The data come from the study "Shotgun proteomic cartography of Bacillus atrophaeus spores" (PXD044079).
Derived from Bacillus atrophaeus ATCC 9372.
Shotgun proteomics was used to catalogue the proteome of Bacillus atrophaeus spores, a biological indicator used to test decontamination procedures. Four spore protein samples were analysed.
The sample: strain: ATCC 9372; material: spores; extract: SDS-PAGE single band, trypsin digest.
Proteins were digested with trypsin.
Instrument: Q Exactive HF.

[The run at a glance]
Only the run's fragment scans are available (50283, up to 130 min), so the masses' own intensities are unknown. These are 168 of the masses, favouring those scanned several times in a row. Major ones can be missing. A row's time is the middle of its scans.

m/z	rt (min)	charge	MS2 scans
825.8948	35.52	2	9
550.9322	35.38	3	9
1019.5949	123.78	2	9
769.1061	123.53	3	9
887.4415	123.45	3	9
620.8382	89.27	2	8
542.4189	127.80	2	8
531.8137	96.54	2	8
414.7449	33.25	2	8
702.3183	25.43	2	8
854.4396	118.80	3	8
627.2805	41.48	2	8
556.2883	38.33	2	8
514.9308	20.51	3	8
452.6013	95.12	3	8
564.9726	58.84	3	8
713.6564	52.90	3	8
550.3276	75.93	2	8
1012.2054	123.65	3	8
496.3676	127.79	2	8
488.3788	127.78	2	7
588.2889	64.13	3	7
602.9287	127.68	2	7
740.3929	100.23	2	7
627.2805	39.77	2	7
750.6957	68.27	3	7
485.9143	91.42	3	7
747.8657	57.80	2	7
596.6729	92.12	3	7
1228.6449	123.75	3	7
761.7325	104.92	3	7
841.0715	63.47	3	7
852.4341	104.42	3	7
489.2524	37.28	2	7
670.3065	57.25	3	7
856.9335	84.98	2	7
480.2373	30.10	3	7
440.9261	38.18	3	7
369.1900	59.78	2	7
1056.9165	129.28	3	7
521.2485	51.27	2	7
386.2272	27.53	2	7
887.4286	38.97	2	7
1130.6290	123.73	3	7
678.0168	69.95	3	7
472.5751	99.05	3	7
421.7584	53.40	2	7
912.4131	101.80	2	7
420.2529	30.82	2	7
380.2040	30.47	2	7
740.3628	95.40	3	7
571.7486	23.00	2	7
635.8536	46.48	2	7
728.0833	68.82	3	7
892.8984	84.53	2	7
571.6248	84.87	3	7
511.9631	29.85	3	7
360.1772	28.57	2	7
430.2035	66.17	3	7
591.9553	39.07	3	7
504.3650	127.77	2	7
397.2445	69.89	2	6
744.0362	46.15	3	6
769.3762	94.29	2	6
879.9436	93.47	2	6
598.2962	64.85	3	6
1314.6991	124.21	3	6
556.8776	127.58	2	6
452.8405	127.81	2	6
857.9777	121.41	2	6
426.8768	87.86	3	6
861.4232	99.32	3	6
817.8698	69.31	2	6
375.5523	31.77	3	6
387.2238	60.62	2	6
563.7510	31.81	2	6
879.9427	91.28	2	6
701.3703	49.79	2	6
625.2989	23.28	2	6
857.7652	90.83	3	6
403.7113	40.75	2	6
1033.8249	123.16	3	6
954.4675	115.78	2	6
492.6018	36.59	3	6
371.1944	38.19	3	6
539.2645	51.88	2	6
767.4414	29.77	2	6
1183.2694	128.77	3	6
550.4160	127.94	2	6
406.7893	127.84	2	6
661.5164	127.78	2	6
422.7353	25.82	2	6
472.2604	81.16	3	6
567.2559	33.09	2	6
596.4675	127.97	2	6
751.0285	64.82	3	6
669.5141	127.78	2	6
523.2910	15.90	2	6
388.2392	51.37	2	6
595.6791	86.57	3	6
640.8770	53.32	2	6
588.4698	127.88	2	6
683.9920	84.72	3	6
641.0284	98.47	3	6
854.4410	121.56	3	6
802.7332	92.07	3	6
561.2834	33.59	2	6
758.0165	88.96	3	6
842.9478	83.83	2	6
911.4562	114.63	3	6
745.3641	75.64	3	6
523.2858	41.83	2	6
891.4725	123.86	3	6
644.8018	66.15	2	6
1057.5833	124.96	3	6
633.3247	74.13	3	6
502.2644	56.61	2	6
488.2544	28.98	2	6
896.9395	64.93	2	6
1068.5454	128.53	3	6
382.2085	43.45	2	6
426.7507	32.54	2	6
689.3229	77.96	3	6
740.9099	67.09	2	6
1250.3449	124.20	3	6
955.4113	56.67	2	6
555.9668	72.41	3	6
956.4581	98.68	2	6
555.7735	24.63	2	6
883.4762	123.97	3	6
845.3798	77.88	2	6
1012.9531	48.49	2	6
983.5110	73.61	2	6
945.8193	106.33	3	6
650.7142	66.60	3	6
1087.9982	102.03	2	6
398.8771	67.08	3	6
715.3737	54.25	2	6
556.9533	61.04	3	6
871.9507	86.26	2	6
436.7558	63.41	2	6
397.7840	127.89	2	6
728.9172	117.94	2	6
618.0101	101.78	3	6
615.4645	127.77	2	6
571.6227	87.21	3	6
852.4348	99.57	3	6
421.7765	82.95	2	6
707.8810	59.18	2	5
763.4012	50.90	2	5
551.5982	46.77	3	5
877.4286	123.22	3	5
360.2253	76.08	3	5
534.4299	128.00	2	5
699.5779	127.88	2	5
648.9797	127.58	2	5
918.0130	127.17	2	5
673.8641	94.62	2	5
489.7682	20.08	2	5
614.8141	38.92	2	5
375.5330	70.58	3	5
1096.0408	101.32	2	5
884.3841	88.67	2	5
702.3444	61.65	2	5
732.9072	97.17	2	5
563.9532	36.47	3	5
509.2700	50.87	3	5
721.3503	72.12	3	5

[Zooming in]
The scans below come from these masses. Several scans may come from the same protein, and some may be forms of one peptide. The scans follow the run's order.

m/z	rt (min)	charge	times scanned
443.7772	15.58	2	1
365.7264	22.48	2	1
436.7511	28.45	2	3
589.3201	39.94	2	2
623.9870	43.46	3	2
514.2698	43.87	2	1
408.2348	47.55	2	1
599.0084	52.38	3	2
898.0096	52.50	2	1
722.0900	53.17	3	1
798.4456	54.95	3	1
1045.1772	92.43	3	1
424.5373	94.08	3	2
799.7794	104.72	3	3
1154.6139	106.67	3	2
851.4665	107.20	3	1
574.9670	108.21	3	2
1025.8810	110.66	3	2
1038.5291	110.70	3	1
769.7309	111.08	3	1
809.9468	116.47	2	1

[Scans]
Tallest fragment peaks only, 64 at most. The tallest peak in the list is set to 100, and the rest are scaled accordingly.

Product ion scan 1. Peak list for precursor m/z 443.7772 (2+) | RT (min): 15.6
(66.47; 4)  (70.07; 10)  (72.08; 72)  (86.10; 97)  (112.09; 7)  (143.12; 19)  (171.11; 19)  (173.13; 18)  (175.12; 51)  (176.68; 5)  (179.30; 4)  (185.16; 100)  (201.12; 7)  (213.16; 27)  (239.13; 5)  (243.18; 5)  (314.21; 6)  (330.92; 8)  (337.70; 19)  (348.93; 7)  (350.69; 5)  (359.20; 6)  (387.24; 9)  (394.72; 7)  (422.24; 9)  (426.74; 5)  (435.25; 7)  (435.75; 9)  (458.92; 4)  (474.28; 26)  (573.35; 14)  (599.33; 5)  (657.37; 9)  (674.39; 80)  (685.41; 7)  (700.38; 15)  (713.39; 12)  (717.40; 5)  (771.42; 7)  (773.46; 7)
Matches: {"IVTVNGKR": "99%"}
Fragment matches: 72.08 Imm-V, 86.10 Imm-L/I, 112.09 Imm-R-NH3, 173.13 internal VT-CO, 175.12 y1, 185.16 a2, 201.12 internal VT, 213.16 b2, 314.21 b3, 337.70 y6²⁺, 387.24 y7²⁺, 474.28 y4, 573.35 y5, 657.37 y6-NH3, 674.39 y6, 773.46 y7

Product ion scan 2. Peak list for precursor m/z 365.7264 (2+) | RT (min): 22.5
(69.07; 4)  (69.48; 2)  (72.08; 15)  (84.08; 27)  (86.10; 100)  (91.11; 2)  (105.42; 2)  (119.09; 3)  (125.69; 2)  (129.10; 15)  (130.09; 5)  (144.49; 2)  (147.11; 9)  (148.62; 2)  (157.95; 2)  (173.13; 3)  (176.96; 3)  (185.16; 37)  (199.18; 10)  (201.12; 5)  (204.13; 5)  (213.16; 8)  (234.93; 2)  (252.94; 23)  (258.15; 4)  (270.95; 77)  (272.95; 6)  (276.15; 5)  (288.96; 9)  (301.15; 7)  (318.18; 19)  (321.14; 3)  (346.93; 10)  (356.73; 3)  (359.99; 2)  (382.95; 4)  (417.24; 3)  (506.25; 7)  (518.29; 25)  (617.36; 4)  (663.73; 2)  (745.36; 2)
Compared with scan 1, the neutral mass is about 156.10 Da lighter. Shared peaks include scan 1's b2. Shifted by that mass: that scan's y4 to 318.18 (y3 here), y5 to 417.24 (y4 here), y6 to 518.29 (y5 here), y7 to 617.36 (y6 here).
Matches: {"IVTVNGK": "99%"}
Fragment matches: 72.08 Imm-V, 84.08 Imm-K-NH3, 86.10 Imm-L/I, 129.10 y1-H2O, 130.09 y1-NH3, 147.11 y1, 173.13 internal VT-CO, 185.16 a2, 201.12 internal VT, 204.13 y2, 213.16 b2, 301.15 y3-NH3, 318.18 y3, 417.24 y4, 518.29 y5, 617.36 y6

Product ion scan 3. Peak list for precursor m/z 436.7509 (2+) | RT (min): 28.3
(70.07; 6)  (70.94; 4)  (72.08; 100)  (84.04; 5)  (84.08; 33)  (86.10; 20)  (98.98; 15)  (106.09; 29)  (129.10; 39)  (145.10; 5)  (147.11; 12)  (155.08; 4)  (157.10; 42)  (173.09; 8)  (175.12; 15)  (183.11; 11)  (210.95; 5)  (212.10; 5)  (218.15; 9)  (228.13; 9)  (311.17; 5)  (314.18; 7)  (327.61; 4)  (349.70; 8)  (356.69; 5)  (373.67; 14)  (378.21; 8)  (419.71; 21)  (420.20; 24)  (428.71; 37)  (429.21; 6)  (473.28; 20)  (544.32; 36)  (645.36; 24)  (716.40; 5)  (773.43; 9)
Matches: {"VGATAANIR": "99%"}
Fragment matches: 72.08 Imm-V, 86.10 Imm-L/I, 129.10 a2, 145.10 internal AT-CO, 155.08 internal AT-H2O, 157.10 b2, 173.09 internal AT, 175.12 y1, 228.13 b3, 311.17 b4-H2O, 314.18 y6-H2O²⁺, 349.70 y7-H2O²⁺, 378.21 y8-H2O²⁺, 473.28 y4, 544.32 y5, 645.36 y6, 716.40 y7, 773.43 y8

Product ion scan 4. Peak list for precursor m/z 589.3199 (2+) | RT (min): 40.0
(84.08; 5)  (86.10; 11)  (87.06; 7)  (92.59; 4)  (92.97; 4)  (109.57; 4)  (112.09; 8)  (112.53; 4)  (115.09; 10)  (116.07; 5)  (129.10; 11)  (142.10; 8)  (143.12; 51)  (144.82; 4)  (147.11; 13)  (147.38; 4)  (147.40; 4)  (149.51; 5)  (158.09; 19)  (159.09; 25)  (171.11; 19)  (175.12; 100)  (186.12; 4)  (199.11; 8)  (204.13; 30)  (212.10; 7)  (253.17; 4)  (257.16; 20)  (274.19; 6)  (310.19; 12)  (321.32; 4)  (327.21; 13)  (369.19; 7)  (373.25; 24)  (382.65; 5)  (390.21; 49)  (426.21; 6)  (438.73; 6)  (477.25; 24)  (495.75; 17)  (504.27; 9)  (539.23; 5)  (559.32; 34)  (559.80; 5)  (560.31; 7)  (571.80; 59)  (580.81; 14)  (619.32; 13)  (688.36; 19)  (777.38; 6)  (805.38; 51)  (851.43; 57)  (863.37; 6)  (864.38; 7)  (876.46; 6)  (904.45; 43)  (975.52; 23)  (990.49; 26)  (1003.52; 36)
Matches: {"GIRYEGEVVR": "99%"}
Fragment matches: 86.10 Imm-L/I, 112.09 Imm-R-NH3, 143.12 a2, 158.09 y1-NH3, 171.11 b2, 175.12 y1, 257.16 y2-NH3, 274.19 y2, 310.19 b3-NH3, 327.21 b3, 373.25 y3, 426.21 y7²⁺, 495.75 y8-NH3²⁺, 504.27 y8²⁺, 559.32 y5, 580.81 precursor-NH3²⁺, 619.32 b5, 688.36 y6, 777.38 a7, 805.38 b7, 851.43 y7, 876.46 a8, 904.45 b8, 975.52 a9, 990.49 y8-NH3, 1003.52 b9

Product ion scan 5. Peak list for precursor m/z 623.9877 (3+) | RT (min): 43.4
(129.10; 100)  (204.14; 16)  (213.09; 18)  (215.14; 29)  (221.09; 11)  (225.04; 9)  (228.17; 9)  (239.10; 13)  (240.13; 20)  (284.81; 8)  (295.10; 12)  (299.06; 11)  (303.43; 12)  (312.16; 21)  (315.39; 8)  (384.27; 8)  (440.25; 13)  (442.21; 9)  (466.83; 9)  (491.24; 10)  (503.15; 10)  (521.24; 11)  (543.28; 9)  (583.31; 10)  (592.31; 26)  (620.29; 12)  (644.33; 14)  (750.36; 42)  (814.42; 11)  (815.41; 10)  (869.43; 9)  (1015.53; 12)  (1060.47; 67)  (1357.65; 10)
Matches: {"LEKPDVKPEDVETGEGK": "90%"}
Fragment matches: 129.10 y1-H2O, 204.14 y2, 215.14 a2, 312.16 internal PDV, 440.25 internal KPDV, 491.24 y5, 543.28 y15³⁺, 583.31 b5, 620.29 y6, 644.33 y12²⁺, 750.36 y14²⁺, 814.42 y15²⁺, 1060.47 y10

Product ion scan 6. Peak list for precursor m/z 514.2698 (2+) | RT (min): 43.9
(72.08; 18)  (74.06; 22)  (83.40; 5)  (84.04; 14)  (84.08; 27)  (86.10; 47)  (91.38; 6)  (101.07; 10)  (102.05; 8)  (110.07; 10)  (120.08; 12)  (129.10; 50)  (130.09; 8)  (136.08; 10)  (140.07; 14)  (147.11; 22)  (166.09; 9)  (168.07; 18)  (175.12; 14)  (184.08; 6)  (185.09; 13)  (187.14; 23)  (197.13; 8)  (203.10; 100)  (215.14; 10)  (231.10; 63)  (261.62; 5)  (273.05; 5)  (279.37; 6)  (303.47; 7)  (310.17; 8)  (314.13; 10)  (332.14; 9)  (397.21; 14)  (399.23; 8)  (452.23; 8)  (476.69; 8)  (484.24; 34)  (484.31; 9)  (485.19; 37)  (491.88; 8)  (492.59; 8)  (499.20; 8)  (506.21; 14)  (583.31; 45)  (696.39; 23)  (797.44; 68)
Matches: {"TETIVSSYK": "99%"}
Fragment matches: 72.08 Imm-V, 74.06 a1, 84.04 Imm-E-H2O, 84.08 Imm-K-NH3, 86.10 Imm-L/I, 102.05 Imm-E, 129.10 y1-H2O, 130.09 y1-NH3, 136.08 Imm-Y, 147.11 y1, 187.14 internal TI-CO, 197.13 internal TI-H2O, 203.10 a2, 215.14 internal TI, 231.10 b2, 310.17 y2, 314.13 b3-H2O, 332.14 b3, 397.21 y3, 399.23 y7²⁺, 484.24 y4, 583.31 y5, 696.39 y6, 797.44 y7

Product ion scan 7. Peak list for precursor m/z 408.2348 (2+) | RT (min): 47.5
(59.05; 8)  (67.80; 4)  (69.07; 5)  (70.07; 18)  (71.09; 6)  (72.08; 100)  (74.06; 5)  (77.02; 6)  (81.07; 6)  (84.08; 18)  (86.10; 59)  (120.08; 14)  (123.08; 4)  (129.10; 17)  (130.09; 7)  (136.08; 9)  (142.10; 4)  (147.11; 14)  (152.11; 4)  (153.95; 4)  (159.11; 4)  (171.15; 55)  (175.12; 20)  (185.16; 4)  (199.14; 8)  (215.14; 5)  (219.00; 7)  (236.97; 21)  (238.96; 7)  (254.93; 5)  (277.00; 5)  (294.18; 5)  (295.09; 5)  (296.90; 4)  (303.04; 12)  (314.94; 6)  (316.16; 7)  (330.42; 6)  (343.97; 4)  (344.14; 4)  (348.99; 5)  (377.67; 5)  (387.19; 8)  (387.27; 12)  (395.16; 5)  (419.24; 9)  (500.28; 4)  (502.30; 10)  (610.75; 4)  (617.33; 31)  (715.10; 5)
Matches: {"VVDDLVR": "98%"}
Fragment matches: 72.08 Imm-V, 86.10 Imm-L/I, 171.15 a2, 175.12 y1, 199.14 b2, 344.14 internal DDL, 387.27 y3, 502.30 y4, 617.33 y5

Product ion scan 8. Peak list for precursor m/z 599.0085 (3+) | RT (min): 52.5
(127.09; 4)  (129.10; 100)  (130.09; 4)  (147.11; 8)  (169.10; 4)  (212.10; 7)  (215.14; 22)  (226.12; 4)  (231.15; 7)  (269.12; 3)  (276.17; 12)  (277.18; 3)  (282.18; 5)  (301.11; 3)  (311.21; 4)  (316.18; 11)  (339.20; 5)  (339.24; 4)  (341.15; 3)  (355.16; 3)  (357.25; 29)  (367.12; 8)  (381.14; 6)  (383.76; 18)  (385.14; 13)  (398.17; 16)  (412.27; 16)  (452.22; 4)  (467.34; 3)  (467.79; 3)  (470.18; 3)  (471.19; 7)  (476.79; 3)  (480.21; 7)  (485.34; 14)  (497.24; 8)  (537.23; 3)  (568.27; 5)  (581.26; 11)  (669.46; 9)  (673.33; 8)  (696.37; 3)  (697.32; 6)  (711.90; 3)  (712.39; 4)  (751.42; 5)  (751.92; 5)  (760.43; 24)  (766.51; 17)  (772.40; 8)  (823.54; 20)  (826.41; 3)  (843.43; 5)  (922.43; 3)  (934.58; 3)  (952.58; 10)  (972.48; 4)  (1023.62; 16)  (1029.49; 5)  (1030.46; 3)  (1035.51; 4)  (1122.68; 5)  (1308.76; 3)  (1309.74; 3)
Matches: {"FKPNGEVAEGPAIKPLK": "99%"}
Fragment matches: 129.10 y1-H2O, 130.09 y1-NH3, 147.11 y1, 169.10 internal PA, 212.10 internal PN, 226.12 internal GPA, 269.12 internal PNG, 276.17 b2, 282.18 internal PAI, 301.11 internal NGE, 339.20 internal GPAI, 339.24 y3-H2O, 355.16 internal AEGP, 357.25 y3, 383.76 y7²⁺, 398.17 internal PNGE, 412.27 y8²⁺, 467.34 y4-H2O, 467.79 y9-H2O²⁺, 476.79 y9²⁺, 485.34 y4, 497.24 internal PNGEV, 568.27 internal PNGEVA, 669.46 y6, 673.33 b6, 711.90 y14²⁺, 751.42 y15-H2O²⁺, 751.92 y15-NH3²⁺, 760.43 y15²⁺, 766.51 y7, 772.40 b7, 823.54 y8, 826.41 b8-NH3, 843.43 b8, 934.58 y9-H2O, 952.58 y9, 972.48 b9, 1023.62 y10, 1029.49 b10, 1122.68 y11, 1308.76 y13

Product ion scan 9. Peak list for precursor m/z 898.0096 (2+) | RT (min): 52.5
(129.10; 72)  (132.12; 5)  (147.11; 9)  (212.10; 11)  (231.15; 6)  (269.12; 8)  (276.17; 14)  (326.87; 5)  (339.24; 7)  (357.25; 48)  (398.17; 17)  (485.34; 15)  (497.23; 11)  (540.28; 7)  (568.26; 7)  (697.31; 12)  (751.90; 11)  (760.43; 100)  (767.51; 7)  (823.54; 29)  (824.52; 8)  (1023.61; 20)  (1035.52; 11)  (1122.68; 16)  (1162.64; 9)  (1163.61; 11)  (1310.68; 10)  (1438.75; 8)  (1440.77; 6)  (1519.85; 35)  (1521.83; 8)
Same neutral mass as scan 8, at another charge and at about the same time. Recurring here: scan 8's b2, y1, y3, y4, y8, y10, y11 and y15²⁺.
Matches: {"FKPNGEVAEGPAIKPLK": "90%"}
Fragment matches: 129.10 y1-H2O, 147.11 y1, 212.10 internal PN, 269.12 internal PNG, 276.17 b2, 339.24 y3-H2O, 357.25 y3, 398.17 internal PNGE, 485.34 y4, 497.23 internal PNGEV, 751.90 y15-NH3²⁺, 760.43 y15²⁺, 823.54 y8, 1023.61 y10, 1122.68 y11, 1310.68 b13, 1438.75 b14, 1519.85 y15

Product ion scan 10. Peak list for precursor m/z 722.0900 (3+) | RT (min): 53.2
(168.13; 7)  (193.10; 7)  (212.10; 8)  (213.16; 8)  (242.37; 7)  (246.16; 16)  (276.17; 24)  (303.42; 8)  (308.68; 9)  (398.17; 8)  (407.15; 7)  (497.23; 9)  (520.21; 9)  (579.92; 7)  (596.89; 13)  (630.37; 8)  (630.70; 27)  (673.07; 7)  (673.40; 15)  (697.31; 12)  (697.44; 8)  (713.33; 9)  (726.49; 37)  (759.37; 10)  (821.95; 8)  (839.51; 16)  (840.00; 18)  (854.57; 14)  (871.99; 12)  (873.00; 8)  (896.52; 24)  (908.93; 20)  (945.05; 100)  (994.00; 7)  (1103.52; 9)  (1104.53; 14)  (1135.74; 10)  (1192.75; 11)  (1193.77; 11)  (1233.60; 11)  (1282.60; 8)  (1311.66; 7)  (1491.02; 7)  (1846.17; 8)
Relative to scan 9, the neutral mass is about 369.24 Da heavier. The peaks in common include that scan's b2. Shifted by that mass, divided by the ion's charge: that scan's y3 to 726.49 (y6 here), y4 to 854.57 (y7 here), y8 to 1192.75 (y11 here), y15²⁺ to 945.05 (y18²⁺ here).
Matches: {"FKPNGEVAEGPAIKPLKQIK": "90%"}
Fragment matches: 212.10 internal PN, 276.17 b2, 398.17 internal PNGE, 497.23 internal PNGEV, 596.89 y11²⁺, 630.37 y18³⁺, 726.49 y6, 839.51 y16²⁺, 854.57 y7, 896.52 y17²⁺, 945.05 y18²⁺, 1135.74 y10, 1192.75 y11

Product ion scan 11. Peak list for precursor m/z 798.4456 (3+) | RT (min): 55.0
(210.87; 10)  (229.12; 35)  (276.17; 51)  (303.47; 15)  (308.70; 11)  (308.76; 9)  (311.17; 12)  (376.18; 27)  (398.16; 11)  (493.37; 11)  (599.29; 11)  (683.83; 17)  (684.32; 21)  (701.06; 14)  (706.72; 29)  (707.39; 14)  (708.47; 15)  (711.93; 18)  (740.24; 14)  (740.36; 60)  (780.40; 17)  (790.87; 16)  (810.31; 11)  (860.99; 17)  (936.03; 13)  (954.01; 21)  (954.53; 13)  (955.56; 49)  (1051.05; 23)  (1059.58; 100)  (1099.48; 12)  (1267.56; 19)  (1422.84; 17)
Compared with scan 10, the neutral mass is about 229.07 Da heavier. Shared peaks include that scan's b2. Moved by the same mass, divided by the ion's charge: scan 10's y6 to 955.56 (y8 here), y18²⁺ to 1059.58 (y20²⁺ here), y18³⁺ to 706.72 (y20³⁺ here).
Matches: {"FKPNGEVAEGPAIKPLKQIKND": "60%"}
Fragment matches: 276.17 b2, 376.18 y3, 398.16 internal PNGE, 706.72 y20³⁺, 860.99 y16²⁺, 955.56 y8, 1051.05 y20-NH3²⁺, 1059.58 y20²⁺

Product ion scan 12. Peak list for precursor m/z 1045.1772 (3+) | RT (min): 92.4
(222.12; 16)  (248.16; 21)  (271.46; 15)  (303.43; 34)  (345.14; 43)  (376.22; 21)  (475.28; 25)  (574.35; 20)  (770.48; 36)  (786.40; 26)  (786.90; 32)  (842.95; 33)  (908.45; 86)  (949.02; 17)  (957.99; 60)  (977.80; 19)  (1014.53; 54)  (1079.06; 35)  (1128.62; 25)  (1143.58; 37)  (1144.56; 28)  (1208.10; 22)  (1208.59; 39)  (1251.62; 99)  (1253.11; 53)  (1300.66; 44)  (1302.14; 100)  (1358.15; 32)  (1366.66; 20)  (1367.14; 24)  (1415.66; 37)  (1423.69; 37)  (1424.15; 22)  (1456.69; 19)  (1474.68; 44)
Matches: {"SVTDQTSEEEIVMIRN(deam)GDQETPVVVQTK": "95%"}
Fragment matches: 248.16 y2, 345.14 internal TDQ, 376.22 y3, 475.28 y4, 574.35 y5, 770.48 y7, 786.40 y14²⁺, 786.90 y14²⁺ isotope, 842.95 y15²⁺, 908.45 y16²⁺, 957.99 y17²⁺, 1014.53 y18²⁺, 1079.06 y19²⁺, 1128.62 y10, 1143.58 y20²⁺, 1208.10 y21²⁺, 1208.59 y21²⁺ isotope, 1251.62 y22²⁺, 1300.66 y12, 1302.14 y23²⁺, 1423.69 y25²⁺

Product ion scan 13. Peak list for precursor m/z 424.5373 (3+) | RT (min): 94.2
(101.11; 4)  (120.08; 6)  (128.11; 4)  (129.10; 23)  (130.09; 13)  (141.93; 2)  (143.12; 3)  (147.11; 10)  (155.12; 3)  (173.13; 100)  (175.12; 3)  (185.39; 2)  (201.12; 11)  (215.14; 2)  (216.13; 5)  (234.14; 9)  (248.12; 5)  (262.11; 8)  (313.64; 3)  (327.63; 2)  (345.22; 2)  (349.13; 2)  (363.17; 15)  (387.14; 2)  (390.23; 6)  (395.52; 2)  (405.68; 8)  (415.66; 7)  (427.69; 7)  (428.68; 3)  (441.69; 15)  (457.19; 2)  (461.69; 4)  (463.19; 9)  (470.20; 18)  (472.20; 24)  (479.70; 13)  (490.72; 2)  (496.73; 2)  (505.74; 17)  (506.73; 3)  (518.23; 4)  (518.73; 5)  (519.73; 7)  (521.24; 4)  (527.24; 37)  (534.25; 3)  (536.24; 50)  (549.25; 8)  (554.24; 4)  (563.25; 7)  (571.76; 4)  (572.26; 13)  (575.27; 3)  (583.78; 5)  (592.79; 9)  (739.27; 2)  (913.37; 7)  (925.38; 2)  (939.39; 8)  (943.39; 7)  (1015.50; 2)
Matches: {"SLLGNMVEGVSK plus a calcium ion in place of two protons (+37.947 Da), site not determined": "90%"}
Fragment matches: 101.11 Imm-K, 129.10 y1-H2O, 130.09 y1-NH3, 147.11 y1, 173.13 a2, 201.12 b2, 216.13 y2-H2O, 234.14 y2, 390.23 y4, 395.52 y11³⁺, 479.70 y9²⁺, 527.24 y10-H2O²⁺, 536.24 y10²⁺, 583.78 y11-H2O²⁺, 592.79 y11²⁺, 939.39 b9

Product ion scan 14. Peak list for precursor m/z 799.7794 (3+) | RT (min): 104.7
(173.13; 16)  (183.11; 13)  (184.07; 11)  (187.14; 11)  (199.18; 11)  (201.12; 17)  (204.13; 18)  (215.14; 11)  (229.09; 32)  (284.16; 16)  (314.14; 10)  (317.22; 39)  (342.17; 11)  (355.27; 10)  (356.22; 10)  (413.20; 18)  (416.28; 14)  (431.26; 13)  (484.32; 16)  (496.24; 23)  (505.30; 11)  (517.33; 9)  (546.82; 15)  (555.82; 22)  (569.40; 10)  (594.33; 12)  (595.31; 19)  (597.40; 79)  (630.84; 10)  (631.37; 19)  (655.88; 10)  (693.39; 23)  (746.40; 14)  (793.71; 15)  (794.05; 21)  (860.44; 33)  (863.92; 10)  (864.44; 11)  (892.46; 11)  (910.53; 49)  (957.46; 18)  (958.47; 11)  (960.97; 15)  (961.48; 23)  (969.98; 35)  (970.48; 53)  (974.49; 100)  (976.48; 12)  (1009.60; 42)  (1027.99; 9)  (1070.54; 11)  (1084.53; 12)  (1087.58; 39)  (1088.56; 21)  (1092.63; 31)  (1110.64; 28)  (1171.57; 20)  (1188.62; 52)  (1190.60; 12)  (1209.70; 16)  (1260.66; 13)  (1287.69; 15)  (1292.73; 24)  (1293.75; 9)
Matches: {"KLLEIPSEVTVTLNNDNTVAVK": "99%"}
Fragment matches: 173.13 internal VT-CO, 183.11 internal VT-H2O, 187.14 internal TL-CO, 201.12 internal VT, 215.14 internal TL, 229.09 internal NN, 314.14 internal PSE, 317.22 y3, 342.17 internal LNN, 355.27 b3, 356.22 internal LLE, 413.20 internal PSEV, 416.28 y4, 484.32 b4, 505.30 b9²⁺, 517.33 y5, 546.82 b10-H2O²⁺, 555.82 b10²⁺, 569.40 a5, 597.40 b5, 631.37 y6, 655.88 b12²⁺, 746.40 y7, 860.44 y8, 892.46 y17-NH3²⁺, 910.53 b8, 957.46 y9-NH3, 974.49 y9, 1009.60 b9, 1070.54 y10-NH3, 1087.58 y10, 1092.63 b10-H2O, 1110.64 b10, 1171.57 y11-NH3, 1188.62 y11, 1209.70 b11, 1287.69 y12, 1292.73 b12-H2O, 1293.75 b12-NH3

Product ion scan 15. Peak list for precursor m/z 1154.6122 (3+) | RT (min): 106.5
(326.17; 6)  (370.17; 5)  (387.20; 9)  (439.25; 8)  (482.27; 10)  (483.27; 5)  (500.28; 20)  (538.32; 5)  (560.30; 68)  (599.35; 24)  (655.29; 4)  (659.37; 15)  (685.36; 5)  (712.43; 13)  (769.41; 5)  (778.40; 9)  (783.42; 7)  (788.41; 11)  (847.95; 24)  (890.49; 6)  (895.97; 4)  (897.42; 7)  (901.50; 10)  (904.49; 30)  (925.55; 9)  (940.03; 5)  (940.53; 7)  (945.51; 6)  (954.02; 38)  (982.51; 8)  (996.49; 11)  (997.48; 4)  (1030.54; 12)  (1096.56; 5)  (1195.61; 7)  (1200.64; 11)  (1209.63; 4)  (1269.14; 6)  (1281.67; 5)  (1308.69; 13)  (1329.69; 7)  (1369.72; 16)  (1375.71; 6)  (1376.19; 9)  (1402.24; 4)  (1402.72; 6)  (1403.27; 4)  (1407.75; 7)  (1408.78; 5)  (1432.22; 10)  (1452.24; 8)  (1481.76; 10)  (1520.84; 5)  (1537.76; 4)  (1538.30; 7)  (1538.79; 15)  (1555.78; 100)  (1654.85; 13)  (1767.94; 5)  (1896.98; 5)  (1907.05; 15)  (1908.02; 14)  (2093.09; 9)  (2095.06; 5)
Matches: {"SGNKLVLNVGYSHPVEIVPEEGIEIEVPSQTK": "99%"}
Fragment matches: 326.17 internal PVE, 370.17 b4-NH3, 387.20 b4, 439.25 internal PVEI, 482.27 b5-H2O, 500.28 b5, 538.32 internal PVEIV, 560.30 y5, 599.35 b6, 655.29 internal PEEGIE, 659.37 y6, 685.36 b13²⁺, 712.43 b7, 778.40 y14²⁺, 783.42 b15²⁺, 788.41 y7, 847.95 b16²⁺, 895.97 b17-NH3²⁺, 901.50 y8, 904.49 b17²⁺, 925.55 b9, 945.51 b18-NH3²⁺, 954.02 b18²⁺, 1030.54 y9, 1200.64 y11, 1269.14 y23²⁺, 1329.69 y12, 1369.72 b13, 1432.22 y26²⁺, 1481.76 y27²⁺, 1537.76 y14-H2O, 1538.30 y28²⁺, 1538.79 y28²⁺ isotope, 1555.78 y14, 1654.85 y15, 1767.94 y16, 1896.98 y17, 1907.05 b18, 2093.09 y19

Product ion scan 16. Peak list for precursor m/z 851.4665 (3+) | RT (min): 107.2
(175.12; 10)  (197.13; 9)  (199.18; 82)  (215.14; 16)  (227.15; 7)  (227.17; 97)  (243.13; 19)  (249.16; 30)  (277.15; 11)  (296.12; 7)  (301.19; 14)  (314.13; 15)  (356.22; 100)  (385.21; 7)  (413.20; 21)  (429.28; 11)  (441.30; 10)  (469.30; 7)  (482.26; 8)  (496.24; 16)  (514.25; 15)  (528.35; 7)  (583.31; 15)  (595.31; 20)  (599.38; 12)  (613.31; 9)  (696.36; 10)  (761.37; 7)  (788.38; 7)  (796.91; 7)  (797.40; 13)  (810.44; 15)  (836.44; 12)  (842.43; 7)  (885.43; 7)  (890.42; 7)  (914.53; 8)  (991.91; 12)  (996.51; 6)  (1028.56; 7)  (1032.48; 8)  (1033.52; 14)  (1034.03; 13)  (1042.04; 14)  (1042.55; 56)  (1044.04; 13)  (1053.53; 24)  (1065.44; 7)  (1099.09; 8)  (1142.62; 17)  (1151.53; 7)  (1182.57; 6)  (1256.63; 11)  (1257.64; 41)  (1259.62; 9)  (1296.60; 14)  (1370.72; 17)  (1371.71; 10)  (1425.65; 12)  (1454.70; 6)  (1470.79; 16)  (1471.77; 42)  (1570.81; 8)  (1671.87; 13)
Matches: {"LLEIPSEVTVTLN(deam)NDNTVAVKGPK": "85%", "LLEIPSEVTVTLNNDN(deam)TVAVKGPK": "5%", "LLEIPSEVTVTLNN(deam)DNTVAVKGPK": "5%"}
Positional isomers that this scan does not fully resolve.
Fragment matches (first sequence): 197.13 internal TL-H2O, 199.18 a2, 215.14 internal TL, 227.17 b2, 243.13 internal LE, 296.12 internal PSE-H2O, 301.19 y3, 314.13 internal PSE, 356.22 b3, 413.20 internal PSEV, 429.28 y4, 441.30 a4, 469.30 b4, 514.25 internal PSEVT, 528.35 y5, 599.38 y6, 613.31 internal PSEVTV, 836.44 y16²⁺, 1028.56 y10, 1033.52 y20-H2O²⁺, 1034.03 y20-NH3²⁺, 1042.55 y20²⁺, 1099.09 y21²⁺, 1142.62 y11, 1257.64 y12, 1370.72 y13, 1471.77 y14, 1570.81 y15, 1671.87 y16

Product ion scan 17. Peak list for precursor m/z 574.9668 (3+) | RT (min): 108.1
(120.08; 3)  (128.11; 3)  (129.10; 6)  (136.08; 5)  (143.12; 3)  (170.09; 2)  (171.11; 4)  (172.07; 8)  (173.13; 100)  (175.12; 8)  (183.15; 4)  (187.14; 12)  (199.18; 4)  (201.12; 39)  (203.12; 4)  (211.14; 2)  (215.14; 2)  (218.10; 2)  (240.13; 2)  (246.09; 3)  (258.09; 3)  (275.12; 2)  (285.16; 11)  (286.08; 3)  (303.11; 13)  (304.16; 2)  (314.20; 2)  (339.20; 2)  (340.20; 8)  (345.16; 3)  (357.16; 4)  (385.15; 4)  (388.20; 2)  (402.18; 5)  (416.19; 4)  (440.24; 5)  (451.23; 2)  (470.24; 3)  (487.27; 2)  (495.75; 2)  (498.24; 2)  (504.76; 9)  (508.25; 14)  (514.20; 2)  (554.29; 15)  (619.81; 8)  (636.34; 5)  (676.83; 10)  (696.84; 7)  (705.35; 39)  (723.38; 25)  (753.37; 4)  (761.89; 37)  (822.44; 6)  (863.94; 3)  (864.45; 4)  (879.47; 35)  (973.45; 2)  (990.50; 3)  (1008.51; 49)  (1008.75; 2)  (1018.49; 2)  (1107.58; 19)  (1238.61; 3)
Relative to scan 13, the neutral mass is about 451.29 Da heavier. The peaks in common include that scan's b2. Moved by the same mass, divided by the ion's charge: that scan's y9²⁺ to 705.35 (y13²⁺ here), y10²⁺ to 761.89 (y14²⁺ here).
Matches: {"SLLGNMVEGVSKGFER": "99%"}
Fragment matches: 120.08 Imm-F, 143.12 internal LG-CO, 171.11 internal LG, 172.07 internal GN, 173.13 a2, 175.12 y1, 201.12 b2, 218.10 internal NM-CO, 246.09 internal NM, 285.16 internal LGN, 303.11 internal GNM, 304.16 y2, 314.20 b3, 345.16 internal NMV, 402.18 internal GNMV, 416.19 internal LGNM, 440.24 y8²⁺, 451.23 y3, 495.75 y9-H2O²⁺, 504.76 y9²⁺, 508.25 y4, 554.29 y10²⁺, 619.81 y11²⁺, 636.34 y5, 676.83 y12²⁺, 696.84 y13-NH3²⁺, 705.35 y13²⁺, 723.38 y6, 753.37 y14-NH3²⁺, 761.89 y14²⁺, 822.44 y7, 879.47 y8, 990.50 y9-H2O, 1008.51 y9, 1107.58 y10, 1238.61 y11

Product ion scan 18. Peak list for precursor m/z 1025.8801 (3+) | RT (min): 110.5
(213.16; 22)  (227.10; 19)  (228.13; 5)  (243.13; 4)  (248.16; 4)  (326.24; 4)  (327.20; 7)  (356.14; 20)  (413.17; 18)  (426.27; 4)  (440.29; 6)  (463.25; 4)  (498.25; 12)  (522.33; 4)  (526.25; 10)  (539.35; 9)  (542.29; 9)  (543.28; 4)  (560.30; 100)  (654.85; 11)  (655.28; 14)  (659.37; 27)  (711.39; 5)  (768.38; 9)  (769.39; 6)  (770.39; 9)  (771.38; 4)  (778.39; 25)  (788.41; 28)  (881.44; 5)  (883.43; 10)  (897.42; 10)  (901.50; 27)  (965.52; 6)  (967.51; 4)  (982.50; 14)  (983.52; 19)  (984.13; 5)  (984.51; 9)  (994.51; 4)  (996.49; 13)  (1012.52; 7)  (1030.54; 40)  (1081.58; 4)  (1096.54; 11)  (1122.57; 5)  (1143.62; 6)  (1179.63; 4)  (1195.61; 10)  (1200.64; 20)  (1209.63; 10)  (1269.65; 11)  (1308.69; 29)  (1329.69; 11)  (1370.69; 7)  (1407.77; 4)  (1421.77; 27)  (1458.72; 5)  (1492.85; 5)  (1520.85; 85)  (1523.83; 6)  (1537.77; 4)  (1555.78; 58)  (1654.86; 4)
Relative to scan 15, the neutral mass is about 386.20 Da lighter. Recurring here: scan 15's y7, y8, y9, y11, y12, y14, y14²⁺ and y15. Shifted by that mass, divided by the ion's charge: that scan's b6 to 213.16 (b2 here), b7 to 326.24 (b3 here), b9 to 539.35 (b5 here), b13 to 983.52 (b9 here), b16²⁺ to 654.85 (b12²⁺ here).
Matches: {"LVLNVGYSHPVEIVPEEGIEIEVPSQTK": "99%"}
Fragment matches: 213.16 b2, 227.10 internal PE, 228.13 internal LN, 243.13 internal EI, 248.16 y2, 326.24 b3, 327.20 internal VLN, 356.14 internal PEE, 413.17 internal PEEG, 426.27 internal VLNV, 440.29 b4, 463.25 y4, 522.33 b5-NH3, 526.25 internal PEEGI, 539.35 b5, 542.29 y5-H2O, 560.30 y5, 654.85 b12²⁺, 659.37 y6, 711.39 b13²⁺, 769.39 y14-H2O²⁺, 771.38 y7-NH3, 778.39 y14²⁺, 788.41 y7, 901.50 y8, 965.52 b9-H2O, 983.52 b9, 1012.52 y9-H2O, 1030.54 y9, 1143.62 y10, 1200.64 y11, 1308.69 b12, 1329.69 y12, 1421.77 b13, 1458.72 y13, 1492.85 a14, 1520.85 b14, 1537.77 y14-H2O, 1555.78 y14, 1654.86 y15

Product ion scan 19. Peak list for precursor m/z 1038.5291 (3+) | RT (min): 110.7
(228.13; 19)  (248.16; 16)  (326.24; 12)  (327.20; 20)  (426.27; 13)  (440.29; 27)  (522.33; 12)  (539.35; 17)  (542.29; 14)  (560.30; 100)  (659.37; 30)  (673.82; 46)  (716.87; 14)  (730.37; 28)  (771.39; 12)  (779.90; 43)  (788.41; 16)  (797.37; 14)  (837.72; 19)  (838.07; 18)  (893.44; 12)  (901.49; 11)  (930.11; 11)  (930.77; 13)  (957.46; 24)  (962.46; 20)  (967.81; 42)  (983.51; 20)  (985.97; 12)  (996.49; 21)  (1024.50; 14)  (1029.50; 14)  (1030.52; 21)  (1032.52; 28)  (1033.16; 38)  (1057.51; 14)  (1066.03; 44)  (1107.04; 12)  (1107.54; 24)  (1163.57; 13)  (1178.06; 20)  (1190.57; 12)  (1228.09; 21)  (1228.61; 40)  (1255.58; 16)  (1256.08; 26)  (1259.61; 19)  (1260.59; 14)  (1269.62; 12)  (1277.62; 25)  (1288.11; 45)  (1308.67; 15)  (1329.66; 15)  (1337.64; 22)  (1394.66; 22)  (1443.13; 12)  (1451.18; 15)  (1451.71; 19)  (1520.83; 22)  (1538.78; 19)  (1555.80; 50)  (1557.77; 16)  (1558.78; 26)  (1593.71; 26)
Compared with scan 18, the neutral mass is about 37.95 Da heavier. Shared peaks include that scan's b5, b9, y2, y5, y6, y7, y8 and y14. Shifted by that mass, divided by the ion's charge: that scan's b12²⁺ to 673.82, b13²⁺ to 730.37, b14 to 1558.78.
Matches: {"LVLNVGYSHPVEIVPEEGIEIEVPSQTK with a calcium ion in place of two protons (+37.947 Da); the site is not settled": "90%"}
Fragment matches: 228.13 internal LN, 248.16 y2, 326.24 b3, 327.20 internal VLN, 426.27 internal VLNV, 440.29 b4, 522.33 b5-NH3, 539.35 b5, 542.29 y5-H2O, 560.30 y5, 659.37 y6, 673.82 b12²⁺, 730.37 b13²⁺, 771.39 y7-NH3, 779.90 b14²⁺, 788.41 y7, 901.49 y8, 930.11 y25³⁺, 957.46 b17²⁺, 983.51 b9, 985.97 b18²⁺, 1030.52 y9, 1032.52 precursor-H2O³⁺, 1057.51 y19-NH3²⁺, 1066.03 y19²⁺, 1107.04 b20²⁺, 1107.54 b20²⁺ isotope, 1163.57 b21²⁺, 1178.06 y21²⁺, 1228.09 b22²⁺, 1259.61 y22²⁺, 1277.62 b23²⁺, 1288.11 y23²⁺, 1329.66 y12, 1337.64 y24²⁺, 1394.66 y25²⁺, 1451.18 y26²⁺, 1538.78 y14-NH3, 1555.80 y14, 1558.78 b14

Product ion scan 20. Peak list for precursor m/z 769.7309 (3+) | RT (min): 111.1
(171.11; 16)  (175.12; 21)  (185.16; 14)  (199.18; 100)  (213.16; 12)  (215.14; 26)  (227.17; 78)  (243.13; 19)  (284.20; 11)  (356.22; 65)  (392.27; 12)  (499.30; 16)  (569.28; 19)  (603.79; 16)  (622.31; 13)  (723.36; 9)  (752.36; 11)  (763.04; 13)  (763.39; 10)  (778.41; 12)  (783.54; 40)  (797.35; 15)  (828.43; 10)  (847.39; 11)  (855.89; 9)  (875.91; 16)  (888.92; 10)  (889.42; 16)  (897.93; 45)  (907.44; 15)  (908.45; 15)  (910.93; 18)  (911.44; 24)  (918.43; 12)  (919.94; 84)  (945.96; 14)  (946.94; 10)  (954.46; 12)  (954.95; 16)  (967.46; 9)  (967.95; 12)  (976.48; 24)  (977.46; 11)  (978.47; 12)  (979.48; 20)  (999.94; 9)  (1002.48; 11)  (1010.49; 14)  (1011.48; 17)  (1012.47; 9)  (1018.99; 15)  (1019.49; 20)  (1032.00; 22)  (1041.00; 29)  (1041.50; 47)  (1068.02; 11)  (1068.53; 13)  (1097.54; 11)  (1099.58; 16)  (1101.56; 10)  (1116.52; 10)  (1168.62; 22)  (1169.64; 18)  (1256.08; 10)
Matches: unidentified

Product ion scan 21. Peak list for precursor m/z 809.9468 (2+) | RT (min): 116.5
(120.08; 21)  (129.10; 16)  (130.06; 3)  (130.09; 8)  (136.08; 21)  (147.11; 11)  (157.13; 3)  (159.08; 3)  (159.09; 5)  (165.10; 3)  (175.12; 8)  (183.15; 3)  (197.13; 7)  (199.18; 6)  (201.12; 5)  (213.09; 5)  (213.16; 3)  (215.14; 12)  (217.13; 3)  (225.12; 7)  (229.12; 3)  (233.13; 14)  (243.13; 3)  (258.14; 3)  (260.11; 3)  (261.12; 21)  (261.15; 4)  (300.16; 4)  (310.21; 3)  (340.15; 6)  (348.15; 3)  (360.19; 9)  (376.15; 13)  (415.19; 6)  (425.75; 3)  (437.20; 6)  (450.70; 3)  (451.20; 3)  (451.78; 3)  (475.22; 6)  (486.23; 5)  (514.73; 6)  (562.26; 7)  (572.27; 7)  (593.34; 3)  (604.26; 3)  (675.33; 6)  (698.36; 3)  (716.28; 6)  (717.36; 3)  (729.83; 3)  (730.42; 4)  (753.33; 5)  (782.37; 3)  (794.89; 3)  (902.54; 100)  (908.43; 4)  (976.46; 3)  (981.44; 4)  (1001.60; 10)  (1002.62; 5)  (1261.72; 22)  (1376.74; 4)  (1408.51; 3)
Matches: {"EIDPYVPVIFISAR": "90%"}
Fragment matches: 120.08 Imm-F, 136.08 Imm-Y, 159.08 internal SA, 175.12 y1, 197.13 internal VP, 201.12 internal IS, 213.09 internal DP, 213.16 internal VI, 215.14 a2, 225.12 b2-H2O, 229.12 internal ID, 233.13 internal PY-CO, 243.13 b2, 261.12 internal PY, 310.21 internal PVI, 340.15 b3-H2O, 360.19 internal PYV, 376.15 internal DPY, 437.20 b4-H2O, 451.78 y8²⁺, 475.22 internal DPYV, 593.34 y5, 902.54 y8, 1001.60 y9, 1261.72 y11, 1376.74 y12

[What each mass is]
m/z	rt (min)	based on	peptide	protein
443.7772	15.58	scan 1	IVTVNGKR	Rieske [2Fe-2S] oxygenase (A0ABM5LUR7)
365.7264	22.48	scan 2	IVTVNGK	Rieske [2Fe-2S] oxygenase (A0ABM5LUR7)
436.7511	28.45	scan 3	VGATAANIR	rplF
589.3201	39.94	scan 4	GIRYEGEVVR	rplF
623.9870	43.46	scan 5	LEKPDVKPEDVETGEGK	Rieske [2Fe-2S] oxygenase (A0ABM5LUR7)
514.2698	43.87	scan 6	TETIVSSYK	Two-component response regulator (A0ABM5M106)
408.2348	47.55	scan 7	VVDDLVR	Two-component response regulator (A0ABM5M106)
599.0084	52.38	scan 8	FKPNGEVAEGPAIKPLK	Rieske [2Fe-2S] oxygenase (A0ABM5LUR7)
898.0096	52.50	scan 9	FKPNGEVAEGPAIKPLK	Rieske [2Fe-2S] oxygenase (A0ABM5LUR7)
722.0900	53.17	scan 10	FKPNGEVAEGPAIKPLKQIK	Rieske [2Fe-2S] oxygenase (A0ABM5LUR7)
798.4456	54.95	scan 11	FKPNGEVAEGPAIKPLKQIKND (uncertain)	Rieske [2Fe-2S] oxygenase (A0ABM5LUR7), if the peptide is right
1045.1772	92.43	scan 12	SVTDQTSEEEIVMIRN(deam)GDQETPVVVQTK	Stage III sporulation protein AG (A0ABN3ZBX1)
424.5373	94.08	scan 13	SLLGNMVEGVSK and a calcium ion in place of two protons (+37.947 Da), position not fixed by the fragments	rplF
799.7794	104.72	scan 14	KLLEIPSEVTVTLNNDNTVAVK	rplF
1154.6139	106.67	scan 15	SGNKLVLNVGYSHPVEIVPEEGIEIEVPSQTK	rplF
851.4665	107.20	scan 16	LLEIPSEVTVTLN(deam)NDNTVAVKGPK (site uncertain)	rplF
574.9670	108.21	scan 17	SLLGNMVEGVSKGFER	rplF
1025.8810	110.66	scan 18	LVLNVGYSHPVEIVPEEGIEIEVPSQTK	rplF
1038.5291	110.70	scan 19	LVLNVGYSHPVEIVPEEGIEIEVPSQTK with a calcium ion in place of two protons (+37.947 Da); the site is not settled	rplF
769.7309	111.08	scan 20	unassigned	-
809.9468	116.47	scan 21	EIDPYVPVIFISAR	Two-component response regulator (A0ABM5M106)

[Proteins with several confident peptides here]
- Scans 1, 2, 5, 8, 9 and 10: 5 peptides of Rieske [2Fe-2S] oxygenase (BATR1942_02845, A0ABM5LUR7). These scans cover residues 422-446 and 489-508 of its 510 residues. Scan 11 may belong here too.
- Scans 3, 4, 13, 14, 15, 16, 17, 18 and 19: 8 peptides of Large ribosomal subunit protein uL6 (rplF, A0ABM5M3Q7). These scans cover residues 7-31, 71-86, 100-131, 142-150 and 162-171 of its 179 residues.
- Scans 6, 7 and 21: 3 peptides of Two-component response regulator (BATR1942_14415, A0ABM5M106). These scans cover residues 69-82, 130-138 and 195-201 of its 225 residues.